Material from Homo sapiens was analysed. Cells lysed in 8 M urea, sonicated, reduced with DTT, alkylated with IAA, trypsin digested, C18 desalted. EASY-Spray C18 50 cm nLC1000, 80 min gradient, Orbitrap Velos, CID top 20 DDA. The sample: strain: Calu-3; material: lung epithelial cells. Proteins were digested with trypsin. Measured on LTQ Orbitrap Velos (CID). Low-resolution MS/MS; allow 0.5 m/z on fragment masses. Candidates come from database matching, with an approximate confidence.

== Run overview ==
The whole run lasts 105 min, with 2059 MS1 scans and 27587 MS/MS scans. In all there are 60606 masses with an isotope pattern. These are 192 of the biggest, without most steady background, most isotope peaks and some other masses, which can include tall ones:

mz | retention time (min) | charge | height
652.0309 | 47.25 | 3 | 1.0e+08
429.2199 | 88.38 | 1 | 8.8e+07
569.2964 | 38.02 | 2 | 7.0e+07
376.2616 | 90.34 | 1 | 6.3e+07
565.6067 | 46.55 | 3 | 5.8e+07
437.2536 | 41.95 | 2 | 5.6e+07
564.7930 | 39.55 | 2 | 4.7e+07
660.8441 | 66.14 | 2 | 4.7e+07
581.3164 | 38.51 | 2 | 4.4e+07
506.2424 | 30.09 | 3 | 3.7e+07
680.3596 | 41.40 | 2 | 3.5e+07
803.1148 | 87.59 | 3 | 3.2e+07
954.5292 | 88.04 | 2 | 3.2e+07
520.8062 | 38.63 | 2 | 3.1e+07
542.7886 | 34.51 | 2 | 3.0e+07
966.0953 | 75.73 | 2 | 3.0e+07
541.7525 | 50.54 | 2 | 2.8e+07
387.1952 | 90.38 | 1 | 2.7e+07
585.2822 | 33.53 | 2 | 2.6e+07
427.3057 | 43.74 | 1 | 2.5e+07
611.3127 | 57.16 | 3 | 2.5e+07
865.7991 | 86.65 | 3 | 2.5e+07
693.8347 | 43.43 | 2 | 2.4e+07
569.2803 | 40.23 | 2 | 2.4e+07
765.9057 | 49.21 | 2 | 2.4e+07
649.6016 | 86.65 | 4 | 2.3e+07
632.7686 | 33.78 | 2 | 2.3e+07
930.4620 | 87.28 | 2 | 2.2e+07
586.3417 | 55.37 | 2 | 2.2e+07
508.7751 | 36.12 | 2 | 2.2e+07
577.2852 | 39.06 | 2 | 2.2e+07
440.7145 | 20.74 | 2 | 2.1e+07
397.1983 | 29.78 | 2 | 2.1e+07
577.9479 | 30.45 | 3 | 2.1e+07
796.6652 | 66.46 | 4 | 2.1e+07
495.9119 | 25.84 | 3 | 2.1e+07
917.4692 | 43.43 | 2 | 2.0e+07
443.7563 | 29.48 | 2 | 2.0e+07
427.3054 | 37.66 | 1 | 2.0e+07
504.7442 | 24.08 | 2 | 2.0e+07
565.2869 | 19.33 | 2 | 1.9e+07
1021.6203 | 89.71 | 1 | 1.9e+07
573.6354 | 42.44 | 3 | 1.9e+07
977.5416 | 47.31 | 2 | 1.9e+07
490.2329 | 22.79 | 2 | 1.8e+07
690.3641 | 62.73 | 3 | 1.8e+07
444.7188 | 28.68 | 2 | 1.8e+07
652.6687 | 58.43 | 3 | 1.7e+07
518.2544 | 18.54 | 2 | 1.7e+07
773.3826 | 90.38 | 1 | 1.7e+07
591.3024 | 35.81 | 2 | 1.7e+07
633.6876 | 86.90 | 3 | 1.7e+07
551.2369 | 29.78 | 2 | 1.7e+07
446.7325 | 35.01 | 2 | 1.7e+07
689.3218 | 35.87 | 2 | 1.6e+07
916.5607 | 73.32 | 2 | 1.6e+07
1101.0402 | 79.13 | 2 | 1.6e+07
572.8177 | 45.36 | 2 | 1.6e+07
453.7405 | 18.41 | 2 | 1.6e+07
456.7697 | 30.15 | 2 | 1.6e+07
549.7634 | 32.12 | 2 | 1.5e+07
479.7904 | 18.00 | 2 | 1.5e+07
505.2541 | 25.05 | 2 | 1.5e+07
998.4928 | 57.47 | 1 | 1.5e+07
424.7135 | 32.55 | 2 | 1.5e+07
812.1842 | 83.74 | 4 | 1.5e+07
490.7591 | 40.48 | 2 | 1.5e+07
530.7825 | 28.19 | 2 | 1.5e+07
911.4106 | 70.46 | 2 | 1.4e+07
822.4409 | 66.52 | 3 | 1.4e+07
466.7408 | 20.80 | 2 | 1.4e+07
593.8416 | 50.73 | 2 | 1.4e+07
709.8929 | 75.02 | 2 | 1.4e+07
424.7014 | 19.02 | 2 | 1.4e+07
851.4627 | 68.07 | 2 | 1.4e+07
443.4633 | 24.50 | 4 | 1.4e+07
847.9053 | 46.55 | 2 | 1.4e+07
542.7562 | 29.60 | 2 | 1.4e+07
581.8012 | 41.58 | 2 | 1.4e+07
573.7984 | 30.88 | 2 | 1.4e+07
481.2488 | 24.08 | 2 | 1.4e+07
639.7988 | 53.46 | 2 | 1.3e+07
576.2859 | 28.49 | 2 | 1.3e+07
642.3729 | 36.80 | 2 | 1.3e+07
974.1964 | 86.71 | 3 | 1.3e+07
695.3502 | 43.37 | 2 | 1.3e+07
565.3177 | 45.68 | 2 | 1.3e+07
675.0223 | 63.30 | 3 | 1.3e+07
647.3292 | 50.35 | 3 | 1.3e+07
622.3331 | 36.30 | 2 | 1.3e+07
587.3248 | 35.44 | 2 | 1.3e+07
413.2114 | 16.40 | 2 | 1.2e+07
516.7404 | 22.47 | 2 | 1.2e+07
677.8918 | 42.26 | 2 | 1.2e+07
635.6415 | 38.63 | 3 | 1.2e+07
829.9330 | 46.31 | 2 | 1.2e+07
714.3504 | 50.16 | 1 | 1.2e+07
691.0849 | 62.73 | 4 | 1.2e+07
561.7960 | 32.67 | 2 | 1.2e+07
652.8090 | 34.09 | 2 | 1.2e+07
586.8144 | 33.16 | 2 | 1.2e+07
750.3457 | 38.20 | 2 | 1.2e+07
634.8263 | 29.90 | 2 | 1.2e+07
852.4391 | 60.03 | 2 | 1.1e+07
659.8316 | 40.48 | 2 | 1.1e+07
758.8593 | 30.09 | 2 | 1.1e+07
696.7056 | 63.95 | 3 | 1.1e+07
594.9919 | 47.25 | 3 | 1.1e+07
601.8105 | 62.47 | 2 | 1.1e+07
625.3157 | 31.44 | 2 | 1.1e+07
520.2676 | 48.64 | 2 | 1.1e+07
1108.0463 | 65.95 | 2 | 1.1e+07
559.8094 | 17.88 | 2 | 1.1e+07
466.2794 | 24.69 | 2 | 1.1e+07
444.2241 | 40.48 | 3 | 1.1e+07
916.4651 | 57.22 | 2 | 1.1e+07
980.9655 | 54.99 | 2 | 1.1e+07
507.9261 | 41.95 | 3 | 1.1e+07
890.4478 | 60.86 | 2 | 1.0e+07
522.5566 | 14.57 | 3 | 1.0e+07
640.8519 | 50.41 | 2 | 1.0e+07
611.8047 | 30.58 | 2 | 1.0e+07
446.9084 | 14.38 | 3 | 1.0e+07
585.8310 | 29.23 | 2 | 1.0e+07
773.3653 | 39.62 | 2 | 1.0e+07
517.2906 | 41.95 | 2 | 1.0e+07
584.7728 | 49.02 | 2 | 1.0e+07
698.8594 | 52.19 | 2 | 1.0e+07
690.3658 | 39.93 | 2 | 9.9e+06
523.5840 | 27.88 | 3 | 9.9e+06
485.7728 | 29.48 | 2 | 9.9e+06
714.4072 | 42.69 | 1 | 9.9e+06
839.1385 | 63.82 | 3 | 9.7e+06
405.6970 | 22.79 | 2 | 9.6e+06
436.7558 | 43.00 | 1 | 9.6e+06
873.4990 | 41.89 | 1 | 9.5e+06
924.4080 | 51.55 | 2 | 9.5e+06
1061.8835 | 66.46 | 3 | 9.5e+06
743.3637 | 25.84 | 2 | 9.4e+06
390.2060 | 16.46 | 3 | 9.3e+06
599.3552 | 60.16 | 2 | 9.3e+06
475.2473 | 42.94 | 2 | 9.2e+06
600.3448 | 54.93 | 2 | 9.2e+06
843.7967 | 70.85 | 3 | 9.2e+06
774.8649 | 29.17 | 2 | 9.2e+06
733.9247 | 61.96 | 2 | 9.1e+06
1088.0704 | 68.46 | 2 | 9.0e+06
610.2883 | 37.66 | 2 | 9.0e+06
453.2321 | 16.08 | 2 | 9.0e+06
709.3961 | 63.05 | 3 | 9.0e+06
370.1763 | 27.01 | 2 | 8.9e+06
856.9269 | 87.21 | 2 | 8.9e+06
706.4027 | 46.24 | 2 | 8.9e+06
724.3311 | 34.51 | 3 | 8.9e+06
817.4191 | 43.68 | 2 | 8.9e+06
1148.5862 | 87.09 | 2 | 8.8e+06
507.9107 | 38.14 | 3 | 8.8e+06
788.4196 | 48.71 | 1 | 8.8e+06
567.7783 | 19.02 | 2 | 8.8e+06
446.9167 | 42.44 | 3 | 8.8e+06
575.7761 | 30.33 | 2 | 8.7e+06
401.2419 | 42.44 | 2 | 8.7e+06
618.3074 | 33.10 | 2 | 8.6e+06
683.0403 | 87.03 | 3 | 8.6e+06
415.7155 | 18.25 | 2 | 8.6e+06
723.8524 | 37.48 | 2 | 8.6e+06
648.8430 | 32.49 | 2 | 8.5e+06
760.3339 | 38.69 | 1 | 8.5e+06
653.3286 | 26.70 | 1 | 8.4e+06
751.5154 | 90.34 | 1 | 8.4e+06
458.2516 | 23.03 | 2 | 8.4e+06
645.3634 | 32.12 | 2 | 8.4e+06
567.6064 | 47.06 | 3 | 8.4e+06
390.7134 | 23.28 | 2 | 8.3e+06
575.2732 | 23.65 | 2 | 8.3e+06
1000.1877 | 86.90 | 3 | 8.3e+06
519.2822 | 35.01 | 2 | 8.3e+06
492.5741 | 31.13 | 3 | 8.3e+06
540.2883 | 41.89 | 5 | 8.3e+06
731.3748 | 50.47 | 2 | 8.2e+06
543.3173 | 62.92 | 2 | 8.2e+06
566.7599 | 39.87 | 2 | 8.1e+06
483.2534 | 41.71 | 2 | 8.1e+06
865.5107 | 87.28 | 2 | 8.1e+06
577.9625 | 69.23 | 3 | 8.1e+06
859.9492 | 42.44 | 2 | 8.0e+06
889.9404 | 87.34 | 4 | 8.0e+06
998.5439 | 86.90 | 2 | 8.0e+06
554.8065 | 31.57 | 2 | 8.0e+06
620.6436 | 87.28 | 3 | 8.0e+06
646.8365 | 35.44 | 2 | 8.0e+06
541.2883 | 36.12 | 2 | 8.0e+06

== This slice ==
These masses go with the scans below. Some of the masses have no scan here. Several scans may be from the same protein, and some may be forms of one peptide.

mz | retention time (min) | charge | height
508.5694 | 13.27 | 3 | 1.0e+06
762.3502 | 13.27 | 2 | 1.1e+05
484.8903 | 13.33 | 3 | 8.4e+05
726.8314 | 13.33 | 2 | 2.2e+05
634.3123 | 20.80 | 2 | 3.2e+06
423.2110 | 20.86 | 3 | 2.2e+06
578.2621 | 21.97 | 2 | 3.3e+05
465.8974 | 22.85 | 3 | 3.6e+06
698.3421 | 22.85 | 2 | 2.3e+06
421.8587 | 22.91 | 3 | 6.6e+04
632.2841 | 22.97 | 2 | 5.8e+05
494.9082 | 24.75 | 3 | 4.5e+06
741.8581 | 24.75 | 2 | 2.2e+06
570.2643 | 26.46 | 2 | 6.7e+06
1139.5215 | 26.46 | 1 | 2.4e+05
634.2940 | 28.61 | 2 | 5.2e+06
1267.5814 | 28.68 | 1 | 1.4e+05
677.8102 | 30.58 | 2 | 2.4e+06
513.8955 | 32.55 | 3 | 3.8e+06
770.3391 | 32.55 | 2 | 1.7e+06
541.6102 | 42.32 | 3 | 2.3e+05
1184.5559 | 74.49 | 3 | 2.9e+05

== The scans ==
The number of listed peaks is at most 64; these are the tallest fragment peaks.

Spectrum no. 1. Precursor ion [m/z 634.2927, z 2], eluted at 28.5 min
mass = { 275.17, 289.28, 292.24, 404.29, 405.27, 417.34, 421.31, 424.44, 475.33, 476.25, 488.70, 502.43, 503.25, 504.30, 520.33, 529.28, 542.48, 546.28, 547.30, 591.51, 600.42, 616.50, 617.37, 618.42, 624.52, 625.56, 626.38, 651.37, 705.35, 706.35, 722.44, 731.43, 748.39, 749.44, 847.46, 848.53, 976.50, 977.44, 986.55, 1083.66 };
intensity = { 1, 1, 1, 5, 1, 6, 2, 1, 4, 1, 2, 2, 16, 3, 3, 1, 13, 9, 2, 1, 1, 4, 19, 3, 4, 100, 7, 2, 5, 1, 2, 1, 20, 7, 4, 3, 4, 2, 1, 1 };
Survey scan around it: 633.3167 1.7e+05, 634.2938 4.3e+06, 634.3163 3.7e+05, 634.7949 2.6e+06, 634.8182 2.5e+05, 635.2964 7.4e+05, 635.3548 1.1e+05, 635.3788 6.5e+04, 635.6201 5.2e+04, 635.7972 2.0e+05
Top candidate: QYEVMAEQNR
Reliability: confident, 99%
Marked peaks: prec-H2O²⁺ (625.56), y6 (748.39), y5 (617.37), b4-NH3 (503.25), y4 (546.28), y6 13C (749.44), y3 (417.34), b3-NH3 (404.29), b6-NH3 (705.35), y7 (847.46), y8 (976.50), b4-NH3 13C (504.30), y5 13C (618.42), b4 (520.33), y7 13C (848.53), b3 (421.31), y8 13C (977.44), b5 (651.37), y4 13C (547.30), y2 (289.28), b6-NH3 13C (706.35), b3-NH3 13C (405.27)

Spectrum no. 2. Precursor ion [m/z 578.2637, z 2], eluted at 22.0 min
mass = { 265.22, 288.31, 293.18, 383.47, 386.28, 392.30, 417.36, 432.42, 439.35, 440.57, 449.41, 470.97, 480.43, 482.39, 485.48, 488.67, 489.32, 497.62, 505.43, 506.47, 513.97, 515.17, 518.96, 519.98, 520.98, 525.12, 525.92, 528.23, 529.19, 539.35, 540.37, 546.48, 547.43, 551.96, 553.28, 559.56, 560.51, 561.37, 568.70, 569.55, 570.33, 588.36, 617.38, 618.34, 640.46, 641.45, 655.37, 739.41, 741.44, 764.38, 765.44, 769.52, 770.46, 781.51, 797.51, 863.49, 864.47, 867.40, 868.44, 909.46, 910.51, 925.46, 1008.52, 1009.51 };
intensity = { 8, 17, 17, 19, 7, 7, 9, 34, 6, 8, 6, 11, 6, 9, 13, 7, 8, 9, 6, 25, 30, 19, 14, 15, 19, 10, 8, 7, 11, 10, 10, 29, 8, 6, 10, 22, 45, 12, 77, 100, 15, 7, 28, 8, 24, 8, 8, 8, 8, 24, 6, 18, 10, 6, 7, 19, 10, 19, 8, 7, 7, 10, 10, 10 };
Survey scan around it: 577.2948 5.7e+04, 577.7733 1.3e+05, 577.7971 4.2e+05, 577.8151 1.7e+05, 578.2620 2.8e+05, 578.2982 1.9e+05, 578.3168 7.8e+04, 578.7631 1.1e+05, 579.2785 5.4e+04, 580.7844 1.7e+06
Relative to scan 1, this peptide measures about 112.06 Da lighter. The peaks in common include that scan's y3 and y5. Moved by the same mass: that scan's b5 to 539.35 (b4 here).
Top candidate: YEVM(ox)AEQNR
Reliability: confident, 99%
Marked peaks: prec-H2O²⁺ (569.55), y7²⁺ (432.42), y5 (617.38), y6 (764.38), y7 (863.49), b7 (867.40), b2 (293.18), y7 13C (864.47), b4 (539.35), y3 (417.36), a2 (265.22), y5 13C (618.34), b6 (739.41), b7 13C (868.44), y4-H2O (528.23), b3 (392.30), y6 13C (765.44)

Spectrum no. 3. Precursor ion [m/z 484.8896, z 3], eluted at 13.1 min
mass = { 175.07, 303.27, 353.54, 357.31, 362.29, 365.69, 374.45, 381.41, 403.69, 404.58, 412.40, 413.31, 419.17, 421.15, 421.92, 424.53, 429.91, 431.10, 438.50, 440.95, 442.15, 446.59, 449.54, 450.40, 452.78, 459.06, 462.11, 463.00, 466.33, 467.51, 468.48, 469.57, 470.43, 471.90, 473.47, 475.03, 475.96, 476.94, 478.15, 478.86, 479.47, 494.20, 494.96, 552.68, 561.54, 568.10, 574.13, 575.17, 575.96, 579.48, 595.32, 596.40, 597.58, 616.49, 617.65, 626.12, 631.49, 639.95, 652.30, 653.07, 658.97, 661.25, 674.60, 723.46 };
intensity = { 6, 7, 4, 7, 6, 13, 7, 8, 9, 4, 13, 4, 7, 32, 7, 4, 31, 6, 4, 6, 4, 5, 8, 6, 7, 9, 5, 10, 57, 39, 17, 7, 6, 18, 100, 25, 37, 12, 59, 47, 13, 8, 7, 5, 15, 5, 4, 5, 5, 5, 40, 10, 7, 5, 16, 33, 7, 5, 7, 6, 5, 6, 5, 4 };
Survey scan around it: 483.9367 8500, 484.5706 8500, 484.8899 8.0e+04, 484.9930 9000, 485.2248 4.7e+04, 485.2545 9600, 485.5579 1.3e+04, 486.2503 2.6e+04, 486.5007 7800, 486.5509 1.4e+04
Top candidate: DSERQNQEYQR
Reliability: confident, 99%
Marked peaks: y3 (466.33), prec-H2O³⁺ (478.86), y4 (595.32), y9²⁺ (626.12), b7²⁺ (429.91), y8²⁺ (561.54), b6²⁺ (365.69), y4 13C (596.40), y2 (303.27), y5 (723.46)

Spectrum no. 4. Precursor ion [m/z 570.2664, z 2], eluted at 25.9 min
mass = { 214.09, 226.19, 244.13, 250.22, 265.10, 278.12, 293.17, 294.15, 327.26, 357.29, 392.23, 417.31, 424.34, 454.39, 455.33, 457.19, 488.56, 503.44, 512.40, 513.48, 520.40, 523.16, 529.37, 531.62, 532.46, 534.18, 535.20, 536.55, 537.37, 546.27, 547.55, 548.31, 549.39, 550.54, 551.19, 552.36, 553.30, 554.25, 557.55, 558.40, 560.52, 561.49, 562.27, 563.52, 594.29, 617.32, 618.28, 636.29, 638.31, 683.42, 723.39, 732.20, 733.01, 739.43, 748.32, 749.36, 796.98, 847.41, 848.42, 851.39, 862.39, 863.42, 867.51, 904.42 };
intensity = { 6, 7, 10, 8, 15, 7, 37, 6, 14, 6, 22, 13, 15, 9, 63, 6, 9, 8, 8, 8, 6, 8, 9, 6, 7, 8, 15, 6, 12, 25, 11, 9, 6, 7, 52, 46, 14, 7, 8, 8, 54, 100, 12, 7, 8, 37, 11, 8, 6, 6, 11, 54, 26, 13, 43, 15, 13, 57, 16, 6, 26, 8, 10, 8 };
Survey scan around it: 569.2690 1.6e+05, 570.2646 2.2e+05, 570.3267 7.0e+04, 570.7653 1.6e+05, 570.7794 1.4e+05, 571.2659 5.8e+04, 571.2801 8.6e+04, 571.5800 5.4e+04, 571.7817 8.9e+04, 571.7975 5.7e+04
Relative to scan 2, this peptide measures about 15.99 Da lighter. Recurring here: scan 2's b2, b3, y3 and y5. Shifted by that mass: that scan's b4 to 523.16, b6 to 723.39, b7 to 851.39, y6 to 748.32, y7 to 847.41.
Top candidate: YEVMAEQNR
Reliability: confident, 99%
Marked peaks: prec-H2O²⁺ (561.49), y7 (847.41), y6 (748.32), b2 (293.17), y5 (617.32), y4 (546.27), b3 (392.23), y7 13C (848.42), y7²⁺ (424.34), a2 (265.10), y6 13C (749.36), y3 (417.31), y5 13C (618.28), b6 (723.39), b4 (523.16), b5 (594.29), b7 (851.39)

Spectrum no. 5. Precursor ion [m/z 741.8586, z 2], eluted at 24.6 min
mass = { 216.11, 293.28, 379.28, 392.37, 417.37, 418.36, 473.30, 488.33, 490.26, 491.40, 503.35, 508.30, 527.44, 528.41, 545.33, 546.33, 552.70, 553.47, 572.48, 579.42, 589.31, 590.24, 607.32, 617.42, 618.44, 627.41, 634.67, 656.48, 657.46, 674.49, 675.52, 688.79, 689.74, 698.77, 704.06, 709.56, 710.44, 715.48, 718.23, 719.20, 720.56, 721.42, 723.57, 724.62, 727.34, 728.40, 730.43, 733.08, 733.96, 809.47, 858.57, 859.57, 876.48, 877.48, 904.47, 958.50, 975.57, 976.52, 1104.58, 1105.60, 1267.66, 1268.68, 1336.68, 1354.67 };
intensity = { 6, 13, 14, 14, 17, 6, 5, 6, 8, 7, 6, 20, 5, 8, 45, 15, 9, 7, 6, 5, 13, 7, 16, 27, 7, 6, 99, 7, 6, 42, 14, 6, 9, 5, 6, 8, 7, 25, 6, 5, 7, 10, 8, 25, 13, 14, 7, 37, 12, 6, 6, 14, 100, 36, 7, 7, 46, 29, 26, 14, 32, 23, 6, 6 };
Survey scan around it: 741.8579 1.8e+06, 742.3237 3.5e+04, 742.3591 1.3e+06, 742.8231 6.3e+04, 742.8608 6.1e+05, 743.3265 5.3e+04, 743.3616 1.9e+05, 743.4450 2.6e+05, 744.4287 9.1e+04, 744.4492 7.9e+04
Top candidate: SQYEVMAEQNRK
Reliability: confident, 99%
Marked peaks: y7 (876.48), y10²⁺ (634.67), y8 (975.57), y4 (545.33), y5 (674.49), prec-H2O²⁺ (733.08), y7 13C (877.48), y10 (1267.66), y8 13C (976.52), y9 (1104.58), y10 13C (1268.68), b4 (508.30), y3 (417.37), b5 (607.32), y4 13C (546.33), b3 (379.28), y5 13C (675.52), y6-NH3 (728.40), y9 13C (1105.60), b5-H2O (589.31), y6-H2O (727.34), b6-NH3 (721.42), y9²⁺ (552.70), y4-NH3 (528.41), b4-H2O (490.26), y8-NH3 (958.50), y5-H2O (656.48), b2 (216.11), y3 13C (418.36), b7 (809.47), y8²⁺ (488.33), b11 (1336.68), y7-H2O (858.57), y4-H2O (527.44), a5 (579.42)

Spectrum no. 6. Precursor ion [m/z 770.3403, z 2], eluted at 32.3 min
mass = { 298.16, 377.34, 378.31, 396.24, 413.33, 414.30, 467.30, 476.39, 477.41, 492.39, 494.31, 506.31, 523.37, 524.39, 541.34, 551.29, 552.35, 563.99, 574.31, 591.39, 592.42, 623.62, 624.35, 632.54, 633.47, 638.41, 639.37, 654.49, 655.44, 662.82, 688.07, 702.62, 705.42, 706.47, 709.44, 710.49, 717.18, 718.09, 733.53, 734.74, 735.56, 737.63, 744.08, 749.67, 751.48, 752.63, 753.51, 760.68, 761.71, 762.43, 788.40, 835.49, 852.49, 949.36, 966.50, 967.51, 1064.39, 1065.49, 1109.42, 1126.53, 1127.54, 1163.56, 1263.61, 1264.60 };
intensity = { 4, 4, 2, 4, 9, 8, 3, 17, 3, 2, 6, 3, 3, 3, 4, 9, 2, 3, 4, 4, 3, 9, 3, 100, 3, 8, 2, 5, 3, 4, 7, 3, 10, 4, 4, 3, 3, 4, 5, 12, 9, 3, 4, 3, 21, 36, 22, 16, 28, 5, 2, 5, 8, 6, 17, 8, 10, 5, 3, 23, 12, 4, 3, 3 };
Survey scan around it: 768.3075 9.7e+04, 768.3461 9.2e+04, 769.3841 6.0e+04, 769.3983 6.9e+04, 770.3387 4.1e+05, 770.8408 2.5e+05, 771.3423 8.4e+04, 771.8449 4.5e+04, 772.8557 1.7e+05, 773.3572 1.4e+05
Top candidate: FEHC(cam)NFNDVTTR
Reliability: confident, 99%
Marked peaks: y10²⁺ (632.54), prec-H2O²⁺ (761.71), y9 (1126.53), y8 (966.50), y4 (476.39), y9 13C (1127.54), y6 (705.42), b8 (1064.39), y7 (852.49), y8 13C (967.51), b7 (949.36), b8 13C (1065.49), y3 (377.34), y5 (591.39), y6 13C (706.47), b9 (1163.56), b3-H2O (396.24), b10 (1264.60), y9²⁺ (563.99), y9-NH3 (1109.42), y4 13C (477.41), y10 (1263.61)

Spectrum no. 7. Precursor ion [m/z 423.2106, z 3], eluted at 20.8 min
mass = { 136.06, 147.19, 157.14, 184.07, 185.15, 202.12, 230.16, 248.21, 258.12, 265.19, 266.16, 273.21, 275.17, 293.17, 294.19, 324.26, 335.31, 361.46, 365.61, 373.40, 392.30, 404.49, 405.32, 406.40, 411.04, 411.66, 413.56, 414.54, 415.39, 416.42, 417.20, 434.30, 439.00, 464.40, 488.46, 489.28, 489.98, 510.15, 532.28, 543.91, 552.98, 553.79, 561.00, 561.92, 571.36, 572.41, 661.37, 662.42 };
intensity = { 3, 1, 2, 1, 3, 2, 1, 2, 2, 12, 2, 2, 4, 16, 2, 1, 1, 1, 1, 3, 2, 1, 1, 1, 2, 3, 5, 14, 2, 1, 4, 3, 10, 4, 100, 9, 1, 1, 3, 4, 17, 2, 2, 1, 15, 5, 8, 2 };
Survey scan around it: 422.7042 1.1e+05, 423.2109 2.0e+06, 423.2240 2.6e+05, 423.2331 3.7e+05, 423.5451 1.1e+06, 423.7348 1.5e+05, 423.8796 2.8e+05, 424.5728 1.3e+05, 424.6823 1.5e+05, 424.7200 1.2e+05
Relative to scan 5, this peptide measures about 215.09 Da lighter. Shared peaks include scan 5's y8²⁺ and y9²⁺. Moved by the same mass: scan 5's b4 to 293.17 (b2 here).
Top candidate: YEVMAEQNRK
Reliability: confident, 99%
Marked peaks: y8²⁺ (488.46), y9²⁺ (552.98), b2 (293.17), a2 (265.19), y7²⁺ (439.00), b2-H2O (275.17), y9-H2O²⁺ (543.91), y6²⁺ (373.40)

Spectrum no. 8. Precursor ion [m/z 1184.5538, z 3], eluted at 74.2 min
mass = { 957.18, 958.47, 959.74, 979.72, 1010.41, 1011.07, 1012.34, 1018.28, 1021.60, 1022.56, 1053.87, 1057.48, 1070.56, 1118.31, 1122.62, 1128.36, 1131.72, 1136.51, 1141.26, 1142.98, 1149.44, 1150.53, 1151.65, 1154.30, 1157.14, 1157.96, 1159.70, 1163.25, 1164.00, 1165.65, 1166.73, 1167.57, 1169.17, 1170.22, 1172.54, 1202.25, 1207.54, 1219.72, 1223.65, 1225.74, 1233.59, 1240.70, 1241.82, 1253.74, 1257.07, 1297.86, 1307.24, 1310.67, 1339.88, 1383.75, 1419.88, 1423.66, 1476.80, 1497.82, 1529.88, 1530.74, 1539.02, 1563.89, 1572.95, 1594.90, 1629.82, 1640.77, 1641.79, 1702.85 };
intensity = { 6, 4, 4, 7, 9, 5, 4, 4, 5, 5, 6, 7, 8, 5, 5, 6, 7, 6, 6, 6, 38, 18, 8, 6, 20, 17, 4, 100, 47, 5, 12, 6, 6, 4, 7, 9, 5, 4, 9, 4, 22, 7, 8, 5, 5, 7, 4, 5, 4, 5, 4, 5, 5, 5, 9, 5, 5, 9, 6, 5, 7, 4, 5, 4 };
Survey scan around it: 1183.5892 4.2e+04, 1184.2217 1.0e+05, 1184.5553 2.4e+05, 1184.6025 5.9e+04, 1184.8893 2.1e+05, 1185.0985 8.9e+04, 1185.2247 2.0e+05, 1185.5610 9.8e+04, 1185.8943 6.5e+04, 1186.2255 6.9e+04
Top candidate: FRC(cam)PEALFQ(deam)PSFLGMESC(cam)GIHETTFNSIM(ox)K
Reliability: possible, 40%
Next best: FRC(cam)PEALFQPSFLGMESC(cam)GIHETTFN(deam)SIM(ox)K [unlikely, 5%]
Marked peaks for the leading candidate: b21²⁺ (1233.59), y10 (1223.65), b26²⁺ (1529.88), b8 (1021.60), y14 13C (1641.79), b13 (1594.90), y14 (1640.77)

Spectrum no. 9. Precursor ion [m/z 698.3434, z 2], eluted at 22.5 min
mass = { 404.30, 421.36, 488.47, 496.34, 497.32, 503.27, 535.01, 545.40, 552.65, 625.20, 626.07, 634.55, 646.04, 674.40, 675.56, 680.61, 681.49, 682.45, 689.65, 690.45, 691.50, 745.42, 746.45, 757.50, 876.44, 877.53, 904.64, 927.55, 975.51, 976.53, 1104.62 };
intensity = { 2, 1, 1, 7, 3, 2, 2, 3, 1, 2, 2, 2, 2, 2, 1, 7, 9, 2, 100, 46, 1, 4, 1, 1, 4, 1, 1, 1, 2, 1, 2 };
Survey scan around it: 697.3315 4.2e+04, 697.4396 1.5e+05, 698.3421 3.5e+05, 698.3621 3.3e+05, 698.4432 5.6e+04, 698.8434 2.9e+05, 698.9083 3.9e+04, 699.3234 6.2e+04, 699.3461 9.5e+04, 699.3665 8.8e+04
Compared with scan 5, the neutral mass is about 87.03 Da lighter. Shared peaks include scan 5's y4, y5, y7, y8 and y10²⁺.
Top candidate: QYEVMAEQNRK
Reliability: confident, 99%
Marked peaks: prec-H2O²⁺ (689.65), y6 (745.42), y7 (876.44), y4 (545.40), y10²⁺ (634.55), y5 (674.40), b4-NH3 (503.27), y8 (975.51), y7 13C (877.53), y8 13C (976.53), y6 13C (746.45), y5 13C (675.56)

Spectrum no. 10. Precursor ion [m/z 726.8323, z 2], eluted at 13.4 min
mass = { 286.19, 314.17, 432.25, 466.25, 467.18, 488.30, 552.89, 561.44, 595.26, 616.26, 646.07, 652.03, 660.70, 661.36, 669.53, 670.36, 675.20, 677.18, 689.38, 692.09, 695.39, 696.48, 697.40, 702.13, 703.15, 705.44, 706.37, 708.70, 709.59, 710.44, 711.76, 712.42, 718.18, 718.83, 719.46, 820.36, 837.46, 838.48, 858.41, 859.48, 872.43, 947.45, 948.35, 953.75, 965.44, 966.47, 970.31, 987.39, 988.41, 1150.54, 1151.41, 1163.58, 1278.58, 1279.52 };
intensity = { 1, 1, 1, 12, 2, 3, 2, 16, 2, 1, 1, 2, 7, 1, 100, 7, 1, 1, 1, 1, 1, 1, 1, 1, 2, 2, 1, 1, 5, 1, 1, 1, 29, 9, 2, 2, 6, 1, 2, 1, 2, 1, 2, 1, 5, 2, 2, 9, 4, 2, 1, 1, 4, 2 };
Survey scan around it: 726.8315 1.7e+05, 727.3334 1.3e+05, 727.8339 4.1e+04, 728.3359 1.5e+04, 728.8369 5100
The same neutral mass as scan 3, at another charge and at about the same time. Shared peaks include that scan's y3, y4 and y8²⁺.
Top candidate: DSERQNQEYQR
Reliability: confident, 99%
Marked peaks: y10²⁺ (669.53), prec-H2O²⁺ (718.18), y8²⁺ (561.44), y3 (466.25), b8 (987.39), y6 (837.46), y7 (965.44), b10 (1278.58), b8 13C (988.41), b4 (488.30), y5-H2O (705.44), b9 (1150.54), y4 (595.26), y6-NH3 (820.36), y3 13C (467.18), b7 (858.41), y7 13C (966.47), b10 13C (1279.52), b9 13C (1151.41), y6 13C (838.48), b7 13C (859.48)

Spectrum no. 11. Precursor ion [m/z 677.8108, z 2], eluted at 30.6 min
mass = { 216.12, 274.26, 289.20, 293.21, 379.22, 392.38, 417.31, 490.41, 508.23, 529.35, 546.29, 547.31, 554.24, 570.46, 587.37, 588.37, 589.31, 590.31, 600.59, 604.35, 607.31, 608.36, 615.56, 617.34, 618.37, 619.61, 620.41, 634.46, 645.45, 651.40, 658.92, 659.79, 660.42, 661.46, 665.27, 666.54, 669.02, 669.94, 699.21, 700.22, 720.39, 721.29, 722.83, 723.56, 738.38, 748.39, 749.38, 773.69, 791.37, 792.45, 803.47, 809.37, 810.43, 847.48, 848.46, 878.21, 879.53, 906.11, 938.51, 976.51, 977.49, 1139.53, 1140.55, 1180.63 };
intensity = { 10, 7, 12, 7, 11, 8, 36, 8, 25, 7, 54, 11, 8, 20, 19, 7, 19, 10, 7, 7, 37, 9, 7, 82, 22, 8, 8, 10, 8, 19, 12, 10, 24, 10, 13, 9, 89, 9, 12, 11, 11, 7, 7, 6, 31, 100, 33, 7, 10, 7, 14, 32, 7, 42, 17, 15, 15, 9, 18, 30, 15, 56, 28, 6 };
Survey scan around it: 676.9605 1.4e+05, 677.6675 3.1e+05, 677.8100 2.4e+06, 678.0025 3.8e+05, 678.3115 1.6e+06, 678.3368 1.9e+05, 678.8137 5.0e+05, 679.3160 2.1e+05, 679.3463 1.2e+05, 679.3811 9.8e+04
Against scan 1, the neutral mass is about 87.04 Da heavier. Shared peaks include scan 1's y2, y3, y4, y5, y6, y7 and y8. Shifted by that mass: that scan's b3 to 508.23 (b4 here), b4 to 607.31 (b5 here), b5 to 738.38 (b6 here).
Top candidate: SQYEVMAEQNR
Reliability: confident, 99%
Marked peaks: y6 (748.39), prec-H2O²⁺ (669.02), y5 (617.34), y9 (1139.53), y4 (546.29), y7 (847.48), b5 (607.31), y3 (417.31), y6 13C (749.38), b7 (809.37), b6 (738.38), y8 (976.51), y9 13C (1140.55), b4 (508.23), y5 13C (618.37), y9²⁺ (570.46), b5-H2O (589.31), b8 (938.51), y7 13C (848.46), y8 13C (977.49), y2 (289.20), b3 (379.22), y4 13C (547.31), b6-H2O (720.39), b2 (216.12), b7-H2O (791.37), y10²⁺ (634.46), b5 13C (608.36), y4-NH3 (529.35), b7 13C (810.43), b10 (1180.63)

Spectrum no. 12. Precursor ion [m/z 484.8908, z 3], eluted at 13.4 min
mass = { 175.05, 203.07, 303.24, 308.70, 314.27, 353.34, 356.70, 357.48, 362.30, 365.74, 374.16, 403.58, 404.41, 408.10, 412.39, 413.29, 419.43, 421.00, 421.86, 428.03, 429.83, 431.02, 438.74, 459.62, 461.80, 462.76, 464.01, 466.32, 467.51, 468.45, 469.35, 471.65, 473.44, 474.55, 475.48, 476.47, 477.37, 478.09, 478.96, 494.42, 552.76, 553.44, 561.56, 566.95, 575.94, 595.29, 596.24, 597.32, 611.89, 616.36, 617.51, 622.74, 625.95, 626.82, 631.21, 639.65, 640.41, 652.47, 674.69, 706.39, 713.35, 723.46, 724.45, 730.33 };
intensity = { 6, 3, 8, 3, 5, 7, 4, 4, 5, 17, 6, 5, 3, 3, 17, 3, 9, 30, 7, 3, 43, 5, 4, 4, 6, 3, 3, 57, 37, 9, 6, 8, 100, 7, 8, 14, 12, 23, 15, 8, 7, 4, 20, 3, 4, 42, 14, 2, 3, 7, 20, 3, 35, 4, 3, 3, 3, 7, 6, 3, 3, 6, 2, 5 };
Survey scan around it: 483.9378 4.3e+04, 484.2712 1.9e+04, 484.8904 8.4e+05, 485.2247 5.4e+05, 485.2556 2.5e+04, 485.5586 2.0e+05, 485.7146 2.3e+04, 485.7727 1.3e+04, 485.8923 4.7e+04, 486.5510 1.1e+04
Same neutral mass as scan 10, at another charge and at about the same time. The peaks in common include scan 10's y3, y4 and y8²⁺.
Top candidate: DSERQNQEYQR
Reliability: confident, 99%
Marked peaks: y3 (466.32), b7²⁺ (429.83), y4 (595.29), y9²⁺ (625.95), b7-H2O²⁺ (421.00), y8²⁺ (561.56), b6²⁺ (365.74), y4 13C (596.24), y6²⁺ (419.43), b8²⁺ (494.42), y2 (303.24), b5 (616.36), y5 (723.46), b6 (730.33), b2 (203.07), y5 13C (724.45)

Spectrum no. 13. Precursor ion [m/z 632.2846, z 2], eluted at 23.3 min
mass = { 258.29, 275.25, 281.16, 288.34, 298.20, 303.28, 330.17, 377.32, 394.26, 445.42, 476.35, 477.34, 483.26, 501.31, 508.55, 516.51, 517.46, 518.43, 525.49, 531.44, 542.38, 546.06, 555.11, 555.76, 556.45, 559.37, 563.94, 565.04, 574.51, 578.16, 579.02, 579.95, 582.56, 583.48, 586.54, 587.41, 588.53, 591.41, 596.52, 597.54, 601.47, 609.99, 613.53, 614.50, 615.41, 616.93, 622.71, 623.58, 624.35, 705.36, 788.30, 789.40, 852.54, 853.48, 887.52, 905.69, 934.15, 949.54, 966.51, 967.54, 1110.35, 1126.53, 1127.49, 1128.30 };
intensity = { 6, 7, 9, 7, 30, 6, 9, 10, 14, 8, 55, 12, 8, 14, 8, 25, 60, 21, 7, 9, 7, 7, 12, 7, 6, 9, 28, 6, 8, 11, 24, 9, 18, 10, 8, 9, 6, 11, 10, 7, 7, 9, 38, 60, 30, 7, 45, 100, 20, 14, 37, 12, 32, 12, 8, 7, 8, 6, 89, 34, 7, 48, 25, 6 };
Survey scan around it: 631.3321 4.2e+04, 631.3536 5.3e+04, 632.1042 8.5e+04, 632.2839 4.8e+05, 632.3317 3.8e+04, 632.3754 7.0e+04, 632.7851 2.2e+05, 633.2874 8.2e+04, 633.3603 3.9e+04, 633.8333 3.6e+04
Against scan 6, the neutral mass is about 276.11 Da lighter. The peaks in common include that scan's y3, y4, y5, y6, y7, y8, y9 and y9²⁺. Moved by the same mass: scan 6's b8 to 788.30 (b6 here), b9 to 887.52 (b7 here).
Top candidate: HC(cam)NFNDVTTR
Reliability: confident, 99%
Marked peaks: prec-H2O²⁺ (623.58), y8 (966.51), y4 (476.35), y9 (1126.53), b6 (788.30), y8 13C (967.54), y7 (852.54), b2 (298.20), y9²⁺ (563.94), y9 13C (1127.49), y6 (705.36), b3-H2O (394.26), b6 13C (789.40), y4 13C (477.34), y7 13C (853.48), y5 (591.41), y3 (377.32), b4 (559.37), b7 (887.52), y2-H2O (258.29), y8-NH3 (949.54)

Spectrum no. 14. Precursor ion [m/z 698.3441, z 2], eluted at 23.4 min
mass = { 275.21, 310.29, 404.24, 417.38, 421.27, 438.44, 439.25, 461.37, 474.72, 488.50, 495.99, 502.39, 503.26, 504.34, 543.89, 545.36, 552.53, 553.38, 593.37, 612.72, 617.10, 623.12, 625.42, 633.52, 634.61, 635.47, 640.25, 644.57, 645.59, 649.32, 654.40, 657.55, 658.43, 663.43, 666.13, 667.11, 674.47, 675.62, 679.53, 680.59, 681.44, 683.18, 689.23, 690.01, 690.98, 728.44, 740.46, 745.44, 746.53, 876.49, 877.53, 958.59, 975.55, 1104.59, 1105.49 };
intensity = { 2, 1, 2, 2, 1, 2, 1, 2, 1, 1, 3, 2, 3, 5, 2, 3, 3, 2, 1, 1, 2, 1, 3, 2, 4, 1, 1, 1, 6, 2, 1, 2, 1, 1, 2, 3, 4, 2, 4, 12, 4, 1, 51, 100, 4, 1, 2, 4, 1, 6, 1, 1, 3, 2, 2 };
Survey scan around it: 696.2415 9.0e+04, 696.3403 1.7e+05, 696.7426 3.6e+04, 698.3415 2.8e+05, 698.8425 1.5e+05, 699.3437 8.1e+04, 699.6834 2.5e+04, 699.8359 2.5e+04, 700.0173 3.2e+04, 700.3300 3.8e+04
The same precursor as scan 9. The peaks in common include that scan's y4, y5, y6, y7, y8 and y10²⁺.
Top candidate: QYEVMAEQNRK
Reliability: confident, 99%
Marked peaks: prec-H2O²⁺ (689.23), y7 (876.49), y10²⁺ (634.61), y6 (745.44), y5 (674.47), y8 (975.55), y4 (545.36), b4-NH3 (503.26), y9 (1104.59), y9 13C (1105.49), y5 13C (675.62), y6 13C (746.53), y7 13C (877.53)

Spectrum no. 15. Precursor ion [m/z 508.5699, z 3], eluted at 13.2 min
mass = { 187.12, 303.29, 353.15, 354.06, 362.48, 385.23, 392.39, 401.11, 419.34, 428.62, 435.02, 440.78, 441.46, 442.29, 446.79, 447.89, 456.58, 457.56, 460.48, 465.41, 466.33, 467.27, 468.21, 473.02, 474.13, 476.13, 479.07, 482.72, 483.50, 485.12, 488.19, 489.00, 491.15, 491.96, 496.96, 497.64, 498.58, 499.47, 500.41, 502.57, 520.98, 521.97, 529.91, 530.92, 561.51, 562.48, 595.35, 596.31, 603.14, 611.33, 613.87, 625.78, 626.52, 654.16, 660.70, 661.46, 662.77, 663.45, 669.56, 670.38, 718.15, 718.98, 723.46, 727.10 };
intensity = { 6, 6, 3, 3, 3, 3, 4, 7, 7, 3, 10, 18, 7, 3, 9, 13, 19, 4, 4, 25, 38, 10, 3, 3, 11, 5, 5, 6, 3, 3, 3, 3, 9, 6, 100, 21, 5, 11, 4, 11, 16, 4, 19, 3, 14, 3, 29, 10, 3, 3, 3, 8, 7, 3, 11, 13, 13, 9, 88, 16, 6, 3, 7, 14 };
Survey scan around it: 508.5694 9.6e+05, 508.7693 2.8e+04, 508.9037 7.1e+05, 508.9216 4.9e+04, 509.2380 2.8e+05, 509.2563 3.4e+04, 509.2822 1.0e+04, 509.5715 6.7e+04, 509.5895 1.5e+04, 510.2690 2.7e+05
Relative to scan 12, the neutral mass is about 71.04 Da heavier. Recurring here: that scan's y2, y3, y4, y5, y6²⁺, y8²⁺ and y9²⁺. Shifted by that mass, divided by the ion's charge: scan 12's b7²⁺ to 465.41 (b8²⁺ here), b8²⁺ to 529.91 (b9²⁺ here).
Top candidate: ADSERQNQEYQR
Reliability: confident, 99%
Marked peaks: y10²⁺ (669.56), y3 (466.33), y4 (595.35), b8²⁺ (465.41), b9²⁺ (529.91), y8²⁺ (561.51), y11²⁺ (727.10), prec-H2O³⁺ (502.57), y4 13C (596.31), y3 13C (467.27), y10³⁺ (446.79), y9²⁺ (625.78), y5 (723.46), y6²⁺ (419.34), y2 (303.29), b2 (187.12)

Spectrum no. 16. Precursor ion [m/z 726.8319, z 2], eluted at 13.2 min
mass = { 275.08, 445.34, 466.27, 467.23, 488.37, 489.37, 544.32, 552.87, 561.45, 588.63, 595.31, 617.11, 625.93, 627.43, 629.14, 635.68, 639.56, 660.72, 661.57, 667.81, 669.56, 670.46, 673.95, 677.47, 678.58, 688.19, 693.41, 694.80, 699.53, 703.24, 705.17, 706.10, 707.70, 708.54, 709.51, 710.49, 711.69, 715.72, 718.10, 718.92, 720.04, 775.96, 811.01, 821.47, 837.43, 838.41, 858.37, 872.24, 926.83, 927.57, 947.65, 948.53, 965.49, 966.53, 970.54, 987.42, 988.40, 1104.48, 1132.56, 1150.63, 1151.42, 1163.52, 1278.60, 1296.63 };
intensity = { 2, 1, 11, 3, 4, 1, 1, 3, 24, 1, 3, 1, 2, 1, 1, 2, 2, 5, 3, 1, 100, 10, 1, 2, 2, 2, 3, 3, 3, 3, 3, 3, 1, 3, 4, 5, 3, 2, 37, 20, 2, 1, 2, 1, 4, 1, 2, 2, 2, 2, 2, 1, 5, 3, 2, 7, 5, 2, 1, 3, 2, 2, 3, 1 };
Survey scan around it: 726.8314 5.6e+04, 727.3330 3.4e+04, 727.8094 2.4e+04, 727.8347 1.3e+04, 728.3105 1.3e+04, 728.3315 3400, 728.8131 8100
Same precursor as scan 10 and at about the same time. Recurring here: that scan's b9, b10, y3, y4, y6, y7, y8²⁺ and y10²⁺.
Top candidate: DSERQNQEYQR
Reliability: confident, 99%
Marked peaks: y10²⁺ (669.56), prec-H2O²⁺ (718.10), y8²⁺ (561.45), y3 (466.27), b8 (987.42), y7 (965.49), b8 13C (988.40), y6 (837.43), b4 (488.37), y4 (595.31), b10 (1278.60), y3 13C (467.23), y7 13C (966.53), b9 (1150.63), b8-NH3 (970.54), b7 (858.37), b4 13C (489.37), y6 13C (838.41)

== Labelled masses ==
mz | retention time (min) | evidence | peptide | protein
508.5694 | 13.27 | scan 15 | ADSERQNQEYQR | KRT19 (or a close relative)
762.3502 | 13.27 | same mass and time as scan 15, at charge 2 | ADSERQNQEYQR | KRT19 (or a close relative)
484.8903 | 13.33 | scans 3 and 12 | DSERQNQEYQR | KRT19 (or a close relative)
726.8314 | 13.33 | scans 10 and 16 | DSERQNQEYQR | KRT19 (or a close relative)
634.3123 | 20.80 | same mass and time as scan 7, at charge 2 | YEVMAEQNRK | KRT19 (or a close relative)
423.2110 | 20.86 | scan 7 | YEVMAEQNRK | KRT19 (or a close relative)
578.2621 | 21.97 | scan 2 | YEVM(ox)AEQNR | KRT19 (or a close relative)
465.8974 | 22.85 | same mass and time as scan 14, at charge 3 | QYEVMAEQNRK | KRT19 (or a close relative)
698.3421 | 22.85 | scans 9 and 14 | QYEVMAEQNRK | KRT19 (or a close relative)
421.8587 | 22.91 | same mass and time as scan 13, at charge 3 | HC(cam)NFNDVTTR | CD59
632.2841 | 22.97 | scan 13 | HC(cam)NFNDVTTR | CD59
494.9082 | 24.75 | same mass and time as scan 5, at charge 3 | SQYEVMAEQNRK | KRT19 (or a close relative)
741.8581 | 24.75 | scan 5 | SQYEVMAEQNRK | KRT19 (or a close relative)
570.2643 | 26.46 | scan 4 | YEVMAEQNR | KRT19 (or a close relative)
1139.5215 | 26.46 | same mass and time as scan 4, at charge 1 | YEVMAEQNR | KRT19 (or a close relative)
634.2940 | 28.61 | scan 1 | QYEVMAEQNR | KRT19 (or a close relative)
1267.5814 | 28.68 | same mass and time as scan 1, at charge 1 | QYEVMAEQNR | KRT19 (or a close relative)
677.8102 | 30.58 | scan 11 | SQYEVMAEQNR | KRT19 (or a close relative)
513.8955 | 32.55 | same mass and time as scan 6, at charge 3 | FEHC(cam)NFNDVTTR | CD59
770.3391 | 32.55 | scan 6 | FEHC(cam)NFNDVTTR | CD59
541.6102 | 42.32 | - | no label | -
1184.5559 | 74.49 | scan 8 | FRC(cam)PEALFQ(deam)PSFLGMESC(cam)GIHETTFNSIM(ox)K (only a guess) | ACTG1 (or a close relative), if the peptide is right

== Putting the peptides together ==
- Scans 1, 2, 3, 4, 5, 7, 9, 10, 11, 12, 14, 15 and 16: 8 peptides of Keratin, type I cytoskeletal 19 (KRT19, P08727). These scans cover residues 254-265 and 354-365 of its 400 residues.
- Scans 6 and 13: 2 peptides of CD59 glycoprotein (CD59, P13987). These scans cover residues 67-78 of its 128 residues.